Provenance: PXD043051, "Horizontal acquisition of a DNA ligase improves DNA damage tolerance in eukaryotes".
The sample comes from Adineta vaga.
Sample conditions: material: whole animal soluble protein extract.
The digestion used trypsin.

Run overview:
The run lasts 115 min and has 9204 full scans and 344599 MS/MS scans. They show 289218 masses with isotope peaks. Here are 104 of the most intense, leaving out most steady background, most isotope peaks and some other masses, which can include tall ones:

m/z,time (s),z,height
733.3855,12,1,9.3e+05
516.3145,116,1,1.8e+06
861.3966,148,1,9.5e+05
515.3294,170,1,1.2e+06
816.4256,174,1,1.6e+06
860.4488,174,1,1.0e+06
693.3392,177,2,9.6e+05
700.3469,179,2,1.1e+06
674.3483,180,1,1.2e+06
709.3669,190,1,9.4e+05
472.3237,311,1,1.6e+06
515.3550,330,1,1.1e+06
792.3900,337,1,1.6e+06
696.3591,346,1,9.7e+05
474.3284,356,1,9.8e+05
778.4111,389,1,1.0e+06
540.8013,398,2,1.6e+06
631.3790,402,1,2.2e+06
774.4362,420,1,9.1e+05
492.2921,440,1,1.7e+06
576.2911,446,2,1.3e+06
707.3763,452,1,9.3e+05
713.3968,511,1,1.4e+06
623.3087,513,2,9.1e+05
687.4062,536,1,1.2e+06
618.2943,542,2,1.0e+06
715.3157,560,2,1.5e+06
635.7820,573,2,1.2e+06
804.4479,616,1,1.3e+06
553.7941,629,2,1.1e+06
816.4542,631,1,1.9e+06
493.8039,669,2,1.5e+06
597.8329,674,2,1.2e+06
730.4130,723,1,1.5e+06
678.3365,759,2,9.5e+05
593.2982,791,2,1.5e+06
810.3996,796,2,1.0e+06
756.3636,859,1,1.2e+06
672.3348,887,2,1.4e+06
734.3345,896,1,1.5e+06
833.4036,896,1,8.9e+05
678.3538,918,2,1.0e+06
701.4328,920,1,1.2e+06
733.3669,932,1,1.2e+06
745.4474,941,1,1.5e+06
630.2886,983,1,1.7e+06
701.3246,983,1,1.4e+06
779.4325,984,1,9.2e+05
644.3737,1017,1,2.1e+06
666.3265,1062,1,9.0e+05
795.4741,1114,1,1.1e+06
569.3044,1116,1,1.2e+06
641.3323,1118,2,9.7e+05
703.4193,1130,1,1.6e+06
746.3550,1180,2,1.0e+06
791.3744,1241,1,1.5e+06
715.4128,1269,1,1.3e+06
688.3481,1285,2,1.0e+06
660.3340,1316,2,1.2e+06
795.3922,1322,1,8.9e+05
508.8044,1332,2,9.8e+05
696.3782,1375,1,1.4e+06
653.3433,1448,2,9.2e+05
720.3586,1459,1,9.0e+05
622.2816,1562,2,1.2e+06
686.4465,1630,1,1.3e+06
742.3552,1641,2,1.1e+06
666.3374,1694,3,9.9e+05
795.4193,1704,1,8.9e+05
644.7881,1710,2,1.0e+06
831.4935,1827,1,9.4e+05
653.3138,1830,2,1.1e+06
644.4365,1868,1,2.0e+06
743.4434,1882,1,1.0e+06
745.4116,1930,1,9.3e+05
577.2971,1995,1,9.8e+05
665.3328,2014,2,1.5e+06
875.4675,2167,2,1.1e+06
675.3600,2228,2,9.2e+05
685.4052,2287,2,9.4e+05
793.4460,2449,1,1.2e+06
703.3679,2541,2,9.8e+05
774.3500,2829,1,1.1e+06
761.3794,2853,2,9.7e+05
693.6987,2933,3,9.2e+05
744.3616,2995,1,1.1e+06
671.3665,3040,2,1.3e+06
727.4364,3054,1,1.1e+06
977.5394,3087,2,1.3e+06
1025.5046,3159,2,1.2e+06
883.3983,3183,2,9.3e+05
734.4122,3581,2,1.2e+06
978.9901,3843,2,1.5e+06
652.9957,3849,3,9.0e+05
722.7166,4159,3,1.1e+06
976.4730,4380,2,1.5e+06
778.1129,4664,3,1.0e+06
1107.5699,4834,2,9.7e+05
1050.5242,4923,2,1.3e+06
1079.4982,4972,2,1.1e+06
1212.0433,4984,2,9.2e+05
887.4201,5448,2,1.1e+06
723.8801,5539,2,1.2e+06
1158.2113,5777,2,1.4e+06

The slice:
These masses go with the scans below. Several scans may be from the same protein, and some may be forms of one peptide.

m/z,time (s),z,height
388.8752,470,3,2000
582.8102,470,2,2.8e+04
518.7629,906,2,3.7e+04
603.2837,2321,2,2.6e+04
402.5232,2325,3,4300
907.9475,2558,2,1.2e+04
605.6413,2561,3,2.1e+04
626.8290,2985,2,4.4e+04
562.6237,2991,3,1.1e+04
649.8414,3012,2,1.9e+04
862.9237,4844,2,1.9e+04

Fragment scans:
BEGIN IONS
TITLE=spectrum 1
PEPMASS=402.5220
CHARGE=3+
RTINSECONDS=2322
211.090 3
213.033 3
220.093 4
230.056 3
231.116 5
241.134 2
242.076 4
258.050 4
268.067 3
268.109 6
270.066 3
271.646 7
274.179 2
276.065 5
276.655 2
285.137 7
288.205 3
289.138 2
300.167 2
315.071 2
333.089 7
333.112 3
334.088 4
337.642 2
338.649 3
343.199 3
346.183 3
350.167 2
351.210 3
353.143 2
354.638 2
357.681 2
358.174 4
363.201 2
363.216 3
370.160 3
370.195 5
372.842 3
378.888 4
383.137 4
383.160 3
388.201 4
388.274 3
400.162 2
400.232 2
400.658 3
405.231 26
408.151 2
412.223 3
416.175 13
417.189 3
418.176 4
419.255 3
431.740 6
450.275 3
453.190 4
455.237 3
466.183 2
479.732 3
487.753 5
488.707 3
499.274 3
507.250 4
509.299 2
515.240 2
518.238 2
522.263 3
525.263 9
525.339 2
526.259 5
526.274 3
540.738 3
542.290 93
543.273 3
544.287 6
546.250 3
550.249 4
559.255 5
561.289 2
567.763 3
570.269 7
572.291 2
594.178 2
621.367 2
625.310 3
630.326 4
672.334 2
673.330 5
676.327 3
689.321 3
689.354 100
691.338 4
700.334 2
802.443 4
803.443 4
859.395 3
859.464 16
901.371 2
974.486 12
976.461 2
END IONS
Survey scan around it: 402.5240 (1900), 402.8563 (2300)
Best hit: AC[Carbamidomethyl]DGIFHMVR - 99%
Identified fragments: 405.231 y3; 542.290 y4; 271.646 y4++; 689.354 y5; 802.443 y6; 859.464 y7; 974.486 y8; 487.753 y8++; 567.763 y9++; 388.201 y3-NH3; 525.263 y4-NH3; 672.334 y5-NH3; 559.255 y9-NH3++; 231.116 int(MV); 276.065 int(C[Carbamidomethyl]D); 285.137 int(FH); 333.089 int(C[Carbamidomethyl]DG); 416.175 int(FHM)

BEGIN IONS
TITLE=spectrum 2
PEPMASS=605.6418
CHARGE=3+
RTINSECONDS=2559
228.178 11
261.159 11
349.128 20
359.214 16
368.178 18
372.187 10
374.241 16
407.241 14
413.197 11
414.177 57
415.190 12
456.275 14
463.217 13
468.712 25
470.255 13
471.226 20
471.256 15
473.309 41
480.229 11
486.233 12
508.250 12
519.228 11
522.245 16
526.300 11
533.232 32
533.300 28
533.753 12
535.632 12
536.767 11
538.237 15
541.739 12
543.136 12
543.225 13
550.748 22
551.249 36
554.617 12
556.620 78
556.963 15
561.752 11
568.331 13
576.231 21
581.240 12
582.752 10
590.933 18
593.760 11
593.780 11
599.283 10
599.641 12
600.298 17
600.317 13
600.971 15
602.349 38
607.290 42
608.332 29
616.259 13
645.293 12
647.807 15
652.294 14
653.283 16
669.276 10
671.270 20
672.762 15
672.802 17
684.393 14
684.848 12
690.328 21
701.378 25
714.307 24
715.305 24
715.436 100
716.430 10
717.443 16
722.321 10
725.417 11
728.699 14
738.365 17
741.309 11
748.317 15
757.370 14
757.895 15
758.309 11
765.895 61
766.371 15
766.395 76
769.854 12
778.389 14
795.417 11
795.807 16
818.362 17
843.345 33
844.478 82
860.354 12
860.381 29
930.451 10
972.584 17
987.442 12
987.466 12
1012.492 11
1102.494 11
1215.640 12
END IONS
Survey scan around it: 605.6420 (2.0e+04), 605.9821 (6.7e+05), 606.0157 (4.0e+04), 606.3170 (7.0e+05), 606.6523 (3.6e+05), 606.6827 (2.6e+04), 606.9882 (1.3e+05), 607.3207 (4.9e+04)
Best hit: not identified

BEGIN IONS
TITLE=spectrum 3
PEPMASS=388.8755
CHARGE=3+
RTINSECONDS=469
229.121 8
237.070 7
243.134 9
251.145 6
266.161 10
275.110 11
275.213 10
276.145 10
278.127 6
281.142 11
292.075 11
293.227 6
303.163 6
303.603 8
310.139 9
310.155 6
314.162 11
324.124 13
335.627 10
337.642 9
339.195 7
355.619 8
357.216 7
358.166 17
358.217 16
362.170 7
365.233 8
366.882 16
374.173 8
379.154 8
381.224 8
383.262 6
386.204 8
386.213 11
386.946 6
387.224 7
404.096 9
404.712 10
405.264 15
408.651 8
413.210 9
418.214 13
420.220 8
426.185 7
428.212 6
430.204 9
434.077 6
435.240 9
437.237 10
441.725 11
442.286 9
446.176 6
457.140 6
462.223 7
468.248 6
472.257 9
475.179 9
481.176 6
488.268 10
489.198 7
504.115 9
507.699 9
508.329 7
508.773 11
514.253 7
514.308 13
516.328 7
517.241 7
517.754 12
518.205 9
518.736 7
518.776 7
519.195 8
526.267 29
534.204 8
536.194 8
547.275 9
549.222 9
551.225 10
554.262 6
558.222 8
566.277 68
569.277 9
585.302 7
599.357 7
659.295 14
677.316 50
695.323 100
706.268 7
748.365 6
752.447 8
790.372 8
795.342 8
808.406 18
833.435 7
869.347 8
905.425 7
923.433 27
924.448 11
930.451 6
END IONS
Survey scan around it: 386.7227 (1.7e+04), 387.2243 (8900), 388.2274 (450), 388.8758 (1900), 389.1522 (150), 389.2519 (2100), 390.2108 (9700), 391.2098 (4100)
Best hit: LKDLEMC[Carbamidomethyl]KK - 99%
Identified fragments: 275.213 y2; 435.240 y3; 566.277 y4; 695.323 y5; 808.406 y6; 404.712 y6++; 923.433 y7; 462.223 y7++; 526.267 y8++; 357.216 b3; 418.214 y3-NH3; 677.316 y5-H2O; 905.425 y7-H2O; 517.754 y8-NH3++; 374.173 int(LEM); 534.204 int(LEMC[Carbamidomethyl]); 549.222 int(EMC[Carbamidomethyl]K)

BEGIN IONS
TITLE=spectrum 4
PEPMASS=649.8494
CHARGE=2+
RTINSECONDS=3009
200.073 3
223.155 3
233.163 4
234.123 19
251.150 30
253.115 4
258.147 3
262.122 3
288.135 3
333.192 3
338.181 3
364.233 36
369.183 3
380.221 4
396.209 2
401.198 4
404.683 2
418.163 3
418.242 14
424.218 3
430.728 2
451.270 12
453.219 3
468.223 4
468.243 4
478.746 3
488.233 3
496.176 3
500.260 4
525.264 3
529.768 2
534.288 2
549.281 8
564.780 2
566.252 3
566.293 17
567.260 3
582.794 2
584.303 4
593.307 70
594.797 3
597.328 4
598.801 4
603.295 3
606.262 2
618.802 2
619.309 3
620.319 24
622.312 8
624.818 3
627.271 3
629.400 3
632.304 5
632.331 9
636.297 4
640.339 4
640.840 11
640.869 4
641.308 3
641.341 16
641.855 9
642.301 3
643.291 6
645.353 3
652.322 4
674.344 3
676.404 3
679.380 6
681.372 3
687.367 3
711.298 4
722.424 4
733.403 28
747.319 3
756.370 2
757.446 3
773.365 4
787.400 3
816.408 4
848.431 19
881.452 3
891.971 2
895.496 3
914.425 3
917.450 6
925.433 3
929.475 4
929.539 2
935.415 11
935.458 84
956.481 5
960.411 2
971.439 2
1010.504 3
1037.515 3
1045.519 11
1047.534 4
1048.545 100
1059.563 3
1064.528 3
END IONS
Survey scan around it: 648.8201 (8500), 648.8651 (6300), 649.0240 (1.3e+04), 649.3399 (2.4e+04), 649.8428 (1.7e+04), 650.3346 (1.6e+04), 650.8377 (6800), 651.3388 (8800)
Best hit: LHLSDLAMGVSR - 99%
Identified fragments: 418.242 y4; 549.281 y5; 620.319 y6; 733.403 y7; 848.431 y8; 935.458 y9; 1048.545 y10; 593.307 y11++; 251.150 b2; 364.233 b3; 451.270 b4; 566.293 b5; 679.380 b6; 881.452 b8; 603.295 y6-NH3; 917.450 y9-H2O; 584.303 y11-H2O++; 223.155 a2; 640.840 p-H2O++; 641.341 p-NH3++; 338.181 int(HLS)

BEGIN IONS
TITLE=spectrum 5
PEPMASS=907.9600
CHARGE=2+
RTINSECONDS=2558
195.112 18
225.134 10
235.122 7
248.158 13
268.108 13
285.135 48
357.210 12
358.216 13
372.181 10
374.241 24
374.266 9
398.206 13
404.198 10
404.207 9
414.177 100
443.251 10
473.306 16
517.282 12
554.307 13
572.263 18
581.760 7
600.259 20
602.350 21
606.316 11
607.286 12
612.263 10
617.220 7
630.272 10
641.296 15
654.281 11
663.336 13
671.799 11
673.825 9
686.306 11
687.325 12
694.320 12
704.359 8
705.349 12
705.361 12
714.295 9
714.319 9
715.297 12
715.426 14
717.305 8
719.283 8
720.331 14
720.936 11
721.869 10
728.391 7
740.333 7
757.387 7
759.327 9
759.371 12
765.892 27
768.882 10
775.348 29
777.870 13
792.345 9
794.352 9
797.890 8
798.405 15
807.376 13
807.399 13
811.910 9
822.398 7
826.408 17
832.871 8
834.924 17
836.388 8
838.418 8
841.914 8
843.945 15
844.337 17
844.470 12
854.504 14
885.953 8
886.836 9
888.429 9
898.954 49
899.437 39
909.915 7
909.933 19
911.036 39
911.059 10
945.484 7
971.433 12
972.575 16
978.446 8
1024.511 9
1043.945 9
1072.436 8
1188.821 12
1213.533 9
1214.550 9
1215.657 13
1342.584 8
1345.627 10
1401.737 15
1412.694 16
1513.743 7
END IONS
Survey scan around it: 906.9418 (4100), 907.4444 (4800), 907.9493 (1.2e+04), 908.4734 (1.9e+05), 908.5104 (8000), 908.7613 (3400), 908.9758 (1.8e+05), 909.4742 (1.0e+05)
Best hit: no peptide assigned

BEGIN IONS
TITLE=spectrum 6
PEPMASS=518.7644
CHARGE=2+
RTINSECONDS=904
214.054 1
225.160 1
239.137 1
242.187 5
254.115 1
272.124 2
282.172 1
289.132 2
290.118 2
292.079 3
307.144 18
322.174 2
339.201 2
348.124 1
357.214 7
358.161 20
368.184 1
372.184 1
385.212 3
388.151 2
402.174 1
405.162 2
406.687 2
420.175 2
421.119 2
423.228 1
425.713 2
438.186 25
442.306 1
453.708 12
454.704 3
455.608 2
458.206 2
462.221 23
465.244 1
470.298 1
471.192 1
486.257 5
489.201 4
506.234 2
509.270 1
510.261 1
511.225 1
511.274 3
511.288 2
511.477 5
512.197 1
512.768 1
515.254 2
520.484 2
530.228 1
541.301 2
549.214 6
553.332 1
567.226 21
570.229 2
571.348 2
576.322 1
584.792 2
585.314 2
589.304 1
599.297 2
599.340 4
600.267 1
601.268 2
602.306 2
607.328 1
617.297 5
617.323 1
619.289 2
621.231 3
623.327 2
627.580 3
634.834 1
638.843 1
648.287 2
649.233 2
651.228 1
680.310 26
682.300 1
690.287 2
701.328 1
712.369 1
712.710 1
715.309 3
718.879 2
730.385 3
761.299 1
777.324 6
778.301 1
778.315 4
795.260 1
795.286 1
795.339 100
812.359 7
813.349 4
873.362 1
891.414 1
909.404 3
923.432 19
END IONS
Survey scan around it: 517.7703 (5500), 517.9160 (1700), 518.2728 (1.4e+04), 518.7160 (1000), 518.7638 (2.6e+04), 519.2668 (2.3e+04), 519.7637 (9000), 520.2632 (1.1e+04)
Compared with scan 3, this peptide measures about 128.09 Da lighter. Shared peaks include scan 3's b3. Shifted by that mass: that scan's y3 to 307.144 (y2 here), y4 to 438.186 (y3 here), y5 to 567.226 (y4 here), y6 to 680.310 (y5 here), y7 to 795.339 (y6 here).
Best hit: LKDLEMC[Carbamidomethyl]K - 99%
Identified fragments: 307.144 y2; 438.186 y3; 567.226 y4; 680.310 y5; 795.339 y6; 923.432 y7; 462.221 y7++; 242.187 b2; 357.214 b3; 470.298 b4; 599.340 b5; 730.385 b6; 289.132 y2-H2O; 290.118 y2-NH3; 420.175 y3-H2O; 549.214 y4-H2O; 777.324 y6-H2O; 778.315 y6-NH3; 453.708 y7-NH3++; 225.160 b2-NH3; 339.201 b3-H2O; 712.369 b6-H2O; 442.306 a4; 571.348 a5; 292.079 int(MC[Carbamidomethyl]); 358.161 int(DLE); 421.119 int(EMC[Carbamidomethyl]); 486.257 int(KDLE); 489.201 int(DLEM)

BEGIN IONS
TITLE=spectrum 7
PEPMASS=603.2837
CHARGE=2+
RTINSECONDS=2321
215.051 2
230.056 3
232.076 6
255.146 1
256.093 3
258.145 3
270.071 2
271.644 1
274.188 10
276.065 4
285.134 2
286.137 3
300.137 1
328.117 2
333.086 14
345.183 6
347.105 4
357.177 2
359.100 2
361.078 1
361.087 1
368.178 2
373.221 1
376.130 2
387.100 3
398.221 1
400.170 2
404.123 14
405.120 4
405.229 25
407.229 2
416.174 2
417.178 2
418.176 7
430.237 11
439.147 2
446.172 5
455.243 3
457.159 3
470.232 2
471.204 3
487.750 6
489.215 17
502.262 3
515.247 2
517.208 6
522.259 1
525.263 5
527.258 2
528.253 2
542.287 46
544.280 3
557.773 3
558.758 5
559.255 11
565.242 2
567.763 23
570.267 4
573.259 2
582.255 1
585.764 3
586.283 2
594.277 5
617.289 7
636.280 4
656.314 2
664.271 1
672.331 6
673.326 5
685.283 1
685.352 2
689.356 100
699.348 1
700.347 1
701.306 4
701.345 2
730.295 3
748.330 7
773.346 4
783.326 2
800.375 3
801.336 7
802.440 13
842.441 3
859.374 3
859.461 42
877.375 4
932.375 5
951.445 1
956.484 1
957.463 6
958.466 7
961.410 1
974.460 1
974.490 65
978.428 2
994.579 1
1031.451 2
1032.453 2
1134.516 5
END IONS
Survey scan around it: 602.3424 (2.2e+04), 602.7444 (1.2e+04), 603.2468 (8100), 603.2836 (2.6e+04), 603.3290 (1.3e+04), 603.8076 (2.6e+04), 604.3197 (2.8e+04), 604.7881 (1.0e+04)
The same neutral mass as scan 1, at another charge and at about the same time. Shared peaks include scan 1's y3, y4, y5, y6, y7, y8, y8++ and y9++.
Best hit: AC[Carbamidomethyl]DGIFHMVR - 99%
Identified fragments: 274.188 y2; 405.229 y3; 542.287 y4; 689.356 y5; 345.183 y5++; 802.440 y6; 859.461 y7; 430.237 y7++; 974.490 y8; 487.750 y8++; 1134.516 y9; 567.763 y9++; 232.076 b2; 347.105 b3; 404.123 b4; 517.208 b5; 664.271 b6; 801.336 b7; 932.375 b8; 1031.451 b9; 525.263 y4-NH3; 672.331 y5-NH3; 842.441 y7-NH3; 956.484 y8-H2O; 957.463 y8-NH3; 558.758 y9-H2O++; 559.255 y9-NH3++; 783.326 b7-H2O; 376.130 a4; 489.215 a5; 636.280 a6; 773.346 a7; 594.277 p-H2O++; 276.065 int(C[Carbamidomethyl]D); 285.134 int(FH); 333.086 int(C[Carbamidomethyl]DG); 368.178 int(HMV); 398.221 int(IFH); 416.174 int(FHM); 446.172 int(C[Carbamidomethyl]DGI); 455.243 int(GIFH); 515.247 int(FHMV); 958.466 y8-NH3 isotope; 1032.453 b9 isotope

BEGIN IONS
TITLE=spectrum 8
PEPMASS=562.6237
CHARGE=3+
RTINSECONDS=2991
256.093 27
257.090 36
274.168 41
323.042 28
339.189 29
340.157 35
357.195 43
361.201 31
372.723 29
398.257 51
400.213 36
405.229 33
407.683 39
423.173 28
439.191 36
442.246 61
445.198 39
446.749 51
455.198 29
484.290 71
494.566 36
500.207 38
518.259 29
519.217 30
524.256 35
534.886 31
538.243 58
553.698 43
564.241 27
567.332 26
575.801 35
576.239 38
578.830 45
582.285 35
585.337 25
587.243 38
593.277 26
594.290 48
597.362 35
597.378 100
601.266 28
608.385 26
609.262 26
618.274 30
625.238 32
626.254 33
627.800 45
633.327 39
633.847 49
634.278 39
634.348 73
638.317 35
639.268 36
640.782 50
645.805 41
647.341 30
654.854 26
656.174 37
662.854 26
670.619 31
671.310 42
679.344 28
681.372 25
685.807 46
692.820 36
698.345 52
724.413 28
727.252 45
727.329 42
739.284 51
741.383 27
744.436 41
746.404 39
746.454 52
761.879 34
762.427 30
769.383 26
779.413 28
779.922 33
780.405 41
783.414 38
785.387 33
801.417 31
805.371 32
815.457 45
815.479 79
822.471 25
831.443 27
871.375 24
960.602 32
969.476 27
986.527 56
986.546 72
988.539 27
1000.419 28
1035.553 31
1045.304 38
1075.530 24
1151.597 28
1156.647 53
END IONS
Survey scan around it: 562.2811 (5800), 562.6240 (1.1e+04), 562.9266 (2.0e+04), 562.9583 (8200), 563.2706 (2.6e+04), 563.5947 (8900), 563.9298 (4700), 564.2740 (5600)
Best hit: GASEGQGLGNAFLSHIK - 99%
Identified fragments: 484.290 y4; 597.378 y5; 744.436 y6; 372.723 y6++; 815.479 y7; 986.546 y9; 1156.647 y11; 578.830 y11++; 779.413 y15++; 587.243 b7; 633.847 y12-H2O++; 634.348 y12-NH3++; 662.854 y13-NH3++; 761.879 b16-NH3++

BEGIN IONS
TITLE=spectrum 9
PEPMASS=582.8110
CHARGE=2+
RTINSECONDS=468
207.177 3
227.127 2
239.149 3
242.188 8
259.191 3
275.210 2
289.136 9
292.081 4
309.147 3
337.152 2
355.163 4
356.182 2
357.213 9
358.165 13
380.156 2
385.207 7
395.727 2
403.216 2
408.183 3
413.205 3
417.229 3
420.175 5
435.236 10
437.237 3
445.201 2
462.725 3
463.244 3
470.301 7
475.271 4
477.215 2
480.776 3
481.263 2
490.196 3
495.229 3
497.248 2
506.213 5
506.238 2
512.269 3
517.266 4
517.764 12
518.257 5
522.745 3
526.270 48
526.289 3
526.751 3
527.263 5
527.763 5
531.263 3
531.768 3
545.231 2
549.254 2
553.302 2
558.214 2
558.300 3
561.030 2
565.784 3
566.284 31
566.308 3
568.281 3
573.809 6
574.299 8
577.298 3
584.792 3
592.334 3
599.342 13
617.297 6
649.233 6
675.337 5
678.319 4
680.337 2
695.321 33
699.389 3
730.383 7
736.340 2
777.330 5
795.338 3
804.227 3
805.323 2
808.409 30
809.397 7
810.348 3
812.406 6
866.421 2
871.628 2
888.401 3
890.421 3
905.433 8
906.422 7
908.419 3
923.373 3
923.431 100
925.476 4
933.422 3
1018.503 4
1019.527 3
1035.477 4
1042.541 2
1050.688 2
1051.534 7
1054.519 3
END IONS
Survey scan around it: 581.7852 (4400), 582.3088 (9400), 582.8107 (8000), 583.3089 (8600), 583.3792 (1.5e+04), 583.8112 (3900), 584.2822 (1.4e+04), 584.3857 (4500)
The same neutral mass as scan 3, at another charge and at about the same time. The peaks in common include scan 3's b3, y2, y3, y4, y5, y6, y7 and y8++.
Best hit: LKDLEMC[Carbamidomethyl]KK - 99%
Identified fragments: 275.210 y2; 435.236 y3; 566.284 y4; 695.321 y5; 808.409 y6; 923.431 y7; 1051.534 y8; 526.270 y8++; 242.188 b2; 357.213 b3; 470.301 b4; 599.342 b5; 730.383 b6; 890.421 b7; 1018.503 b8; 417.229 y3-H2O; 549.254 y4-NH3; 905.433 y7-H2O; 906.422 y7-NH3; 517.266 y8-H2O++; 517.764 y8-NH3++; 573.809 p-H2O++; 574.299 p-NH3++; 289.136 int(C[Carbamidomethyl]K); 292.081 int(MC[Carbamidomethyl]); 358.165 int(DLE); 420.175 int(MC[Carbamidomethyl]K)

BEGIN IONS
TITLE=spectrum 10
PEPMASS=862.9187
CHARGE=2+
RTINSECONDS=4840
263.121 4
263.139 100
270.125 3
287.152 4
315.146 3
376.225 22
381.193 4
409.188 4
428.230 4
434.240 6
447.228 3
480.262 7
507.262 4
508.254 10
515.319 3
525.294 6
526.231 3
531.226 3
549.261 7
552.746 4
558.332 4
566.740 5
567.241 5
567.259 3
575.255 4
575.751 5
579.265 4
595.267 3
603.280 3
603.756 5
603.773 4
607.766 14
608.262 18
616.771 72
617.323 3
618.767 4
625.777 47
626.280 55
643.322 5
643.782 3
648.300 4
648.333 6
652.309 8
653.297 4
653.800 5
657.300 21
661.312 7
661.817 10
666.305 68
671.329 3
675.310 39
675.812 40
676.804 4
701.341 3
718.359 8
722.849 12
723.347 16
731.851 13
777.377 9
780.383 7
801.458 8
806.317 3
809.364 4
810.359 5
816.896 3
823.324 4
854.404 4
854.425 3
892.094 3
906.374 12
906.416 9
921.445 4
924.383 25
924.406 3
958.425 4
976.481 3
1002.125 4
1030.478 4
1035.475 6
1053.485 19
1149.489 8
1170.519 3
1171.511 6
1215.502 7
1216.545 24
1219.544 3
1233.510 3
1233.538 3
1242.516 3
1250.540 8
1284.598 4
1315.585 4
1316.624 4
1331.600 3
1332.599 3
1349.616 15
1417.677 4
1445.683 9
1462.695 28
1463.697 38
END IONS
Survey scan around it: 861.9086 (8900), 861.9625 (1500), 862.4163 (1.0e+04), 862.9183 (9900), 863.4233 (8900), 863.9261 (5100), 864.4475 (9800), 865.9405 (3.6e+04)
Best hit: QWIDEHDPGATVIPF - 99%
Identified fragments: 263.139 y2; 376.225 y3; 801.458 y8; 315.146 b2; 428.230 b3; 809.364 b6; 924.383 b7; 1149.489 b10; 575.255 b10++; 1250.540 b11; 625.777 b11++; 1349.616 b12; 675.310 b12++; 1462.695 b13; 731.851 b13++; 780.383 b14++; 558.332 y5-H2O; 526.231 b4-NH3; 906.374 b7-H2O; 531.226 b9-NH3++; 566.740 b10-NH3++; 1233.510 b11-NH3; 616.771 b11-H2O++; 1331.600 b12-H2O; 1332.599 b12-NH3; 666.305 b12-H2O++; 1445.683 b13-NH3; 722.849 b13-H2O++; 723.347 b13-NH3++; 287.152 a2; 854.404 p-NH3++; 567.241 b10-NH3++ isotope; 575.751 b10++ isotope; 626.280 b11++ isotope; 675.812 b12++ isotope; 1463.697 b13 isotope

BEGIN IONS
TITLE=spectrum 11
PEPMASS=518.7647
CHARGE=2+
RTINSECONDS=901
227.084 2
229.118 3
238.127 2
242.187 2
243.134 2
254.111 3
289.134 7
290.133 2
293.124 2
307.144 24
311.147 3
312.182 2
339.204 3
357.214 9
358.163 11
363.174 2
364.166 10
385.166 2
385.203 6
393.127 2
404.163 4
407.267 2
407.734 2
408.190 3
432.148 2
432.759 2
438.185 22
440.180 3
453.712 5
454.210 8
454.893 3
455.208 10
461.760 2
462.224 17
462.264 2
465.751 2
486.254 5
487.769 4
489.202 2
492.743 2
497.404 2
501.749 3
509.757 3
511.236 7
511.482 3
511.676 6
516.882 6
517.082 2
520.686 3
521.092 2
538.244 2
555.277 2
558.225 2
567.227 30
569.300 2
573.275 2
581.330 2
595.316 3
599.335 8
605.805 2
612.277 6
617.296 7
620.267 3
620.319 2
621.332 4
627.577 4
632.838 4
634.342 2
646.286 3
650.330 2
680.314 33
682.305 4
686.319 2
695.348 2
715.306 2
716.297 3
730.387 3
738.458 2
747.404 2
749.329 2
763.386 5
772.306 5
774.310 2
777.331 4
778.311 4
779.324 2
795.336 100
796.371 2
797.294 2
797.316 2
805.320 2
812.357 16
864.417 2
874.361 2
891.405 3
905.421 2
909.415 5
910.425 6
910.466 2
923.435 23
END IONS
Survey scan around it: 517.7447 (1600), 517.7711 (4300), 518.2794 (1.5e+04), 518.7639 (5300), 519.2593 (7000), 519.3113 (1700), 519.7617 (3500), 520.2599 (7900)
The same precursor as scan 6 and at about the same time. Recurring here: scan 6's b6, y2, y3, y4, y5, y6, y7 and y7++.
Best hit: LKDLEMC[Carbamidomethyl]K - 99%
Identified fragments: 307.144 y2; 438.185 y3; 567.227 y4; 680.314 y5; 795.336 y6; 923.435 y7; 462.224 y7++; 242.187 b2; 357.214 b3; 599.335 b5; 730.387 b6; 289.134 y2-H2O; 777.331 y6-H2O; 778.311 y6-NH3; 905.421 y7-H2O; 453.712 y7-NH3++; 339.204 b3-H2O; 581.330 b5-H2O; 509.757 p-H2O++; 229.118 int(DL); 243.134 int(LE); 358.163 int(DLE); 486.254 int(KDLE); 489.202 int(DLEM)

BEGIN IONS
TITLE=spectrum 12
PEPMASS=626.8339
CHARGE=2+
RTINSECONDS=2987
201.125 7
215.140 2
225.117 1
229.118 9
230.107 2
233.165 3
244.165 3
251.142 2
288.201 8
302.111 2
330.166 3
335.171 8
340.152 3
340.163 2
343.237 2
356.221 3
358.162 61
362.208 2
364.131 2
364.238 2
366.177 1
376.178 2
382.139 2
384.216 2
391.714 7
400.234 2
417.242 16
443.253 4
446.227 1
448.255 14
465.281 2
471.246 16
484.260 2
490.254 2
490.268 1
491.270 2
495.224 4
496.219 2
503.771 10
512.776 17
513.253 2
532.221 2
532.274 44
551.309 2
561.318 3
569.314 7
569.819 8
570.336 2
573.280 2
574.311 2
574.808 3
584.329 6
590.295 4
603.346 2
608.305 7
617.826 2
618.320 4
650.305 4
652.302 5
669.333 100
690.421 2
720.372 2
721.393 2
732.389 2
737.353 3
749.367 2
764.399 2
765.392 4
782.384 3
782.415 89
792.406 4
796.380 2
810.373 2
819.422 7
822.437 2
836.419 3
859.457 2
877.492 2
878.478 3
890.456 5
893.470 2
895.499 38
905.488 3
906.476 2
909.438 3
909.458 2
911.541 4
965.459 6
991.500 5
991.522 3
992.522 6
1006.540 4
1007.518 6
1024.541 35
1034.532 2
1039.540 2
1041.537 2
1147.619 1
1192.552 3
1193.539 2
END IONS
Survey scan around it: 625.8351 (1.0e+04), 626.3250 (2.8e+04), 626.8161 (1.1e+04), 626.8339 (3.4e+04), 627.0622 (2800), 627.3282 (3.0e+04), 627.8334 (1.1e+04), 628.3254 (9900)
Best hit: DIEIIHDELR - 99%
Identified fragments: 288.201 y2; 417.242 y3; 532.274 y4; 669.333 y5; 335.171 y5++; 782.415 y6; 391.714 y6++; 895.499 y7; 448.255 y7++; 1024.541 y8; 512.776 y8++; 569.314 y9++; 229.118 b2; 358.162 b3; 471.246 b4; 584.329 b5; 721.393 b6; 836.419 b7; 965.459 b8; 652.302 y5-NH3; 764.399 y6-H2O; 765.392 y6-NH3; 877.492 y7-H2O; 878.478 y7-NH3; 1006.540 y8-H2O; 1007.518 y8-NH3; 503.771 y8-H2O++; 340.152 b3-H2O; 201.125 a2; 330.166 a3; 443.253 a4; 617.826 p-H2O++; 618.320 p-NH3++; 356.221 int(IEI); 366.177 int(IHD); 382.139 int(HDE); 495.224 int(IHDE); 569.819 y9++ isotope

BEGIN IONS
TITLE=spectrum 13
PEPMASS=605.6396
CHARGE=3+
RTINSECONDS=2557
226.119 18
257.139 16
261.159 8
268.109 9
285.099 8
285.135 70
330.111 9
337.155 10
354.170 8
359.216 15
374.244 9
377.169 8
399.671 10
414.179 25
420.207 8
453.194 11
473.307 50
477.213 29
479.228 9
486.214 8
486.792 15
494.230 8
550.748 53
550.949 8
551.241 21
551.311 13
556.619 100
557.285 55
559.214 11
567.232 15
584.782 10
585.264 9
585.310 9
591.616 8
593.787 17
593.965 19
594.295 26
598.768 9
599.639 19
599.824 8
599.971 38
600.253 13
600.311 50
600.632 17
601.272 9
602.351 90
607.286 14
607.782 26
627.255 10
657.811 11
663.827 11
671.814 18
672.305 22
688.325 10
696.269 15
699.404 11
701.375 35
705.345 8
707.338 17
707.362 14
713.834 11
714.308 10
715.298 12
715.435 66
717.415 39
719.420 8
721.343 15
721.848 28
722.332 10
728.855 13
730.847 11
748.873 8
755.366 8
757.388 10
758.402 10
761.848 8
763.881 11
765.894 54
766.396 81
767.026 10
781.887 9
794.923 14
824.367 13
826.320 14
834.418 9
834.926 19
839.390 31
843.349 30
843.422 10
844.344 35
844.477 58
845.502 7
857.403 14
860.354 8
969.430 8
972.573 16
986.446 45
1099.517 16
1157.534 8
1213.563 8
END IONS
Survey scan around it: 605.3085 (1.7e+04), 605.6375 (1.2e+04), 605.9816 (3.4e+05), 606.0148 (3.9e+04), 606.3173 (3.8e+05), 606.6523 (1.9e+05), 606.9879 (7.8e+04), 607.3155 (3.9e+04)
Best hit: not identified

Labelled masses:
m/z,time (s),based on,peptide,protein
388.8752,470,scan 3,LKDLEMC[Carbamidomethyl]KK,Obg-like ATPase 1 (A0A818WF81)
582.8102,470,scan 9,LKDLEMC[Carbamidomethyl]KK,Obg-like ATPase 1 (A0A818WF81)
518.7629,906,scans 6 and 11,LKDLEMC[Carbamidomethyl]K,Obg-like ATPase 1 (A0A818WF81)
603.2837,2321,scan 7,AC[Carbamidomethyl]DGIFHMVR,Obg-like ATPase 1 (A0A818WF81)
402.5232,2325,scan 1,AC[Carbamidomethyl]DGIFHMVR,Obg-like ATPase 1 (A0A818WF81)
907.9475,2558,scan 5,unlabelled,-
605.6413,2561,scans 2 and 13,unlabelled,-
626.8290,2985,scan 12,DIEIIHDELR,Obg-like ATPase 1 (A0A818WF81)
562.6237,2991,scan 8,GASEGQGLGNAFLSHIK,Obg-like ATPase 1 (A0A818WF81)
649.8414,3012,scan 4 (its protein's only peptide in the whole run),LHLSDLAMGVSR,RRM domain-containing protein (A0A813T769) (rests on one peptide)
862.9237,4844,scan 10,QWIDEHDPGATVIPF,Obg-like ATPase 1 (A0A818WF81)

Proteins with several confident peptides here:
- Scans 1, 3, 6, 7, 8, 9, 10, 11 and 12: 6 peptides of Obg-like ATPase 1 (IZO911_LOCUS39594, A0A818WF81, Adineta steineri). These scans cover residues 98-124, 143-161 and 247-261 of its 396 residues.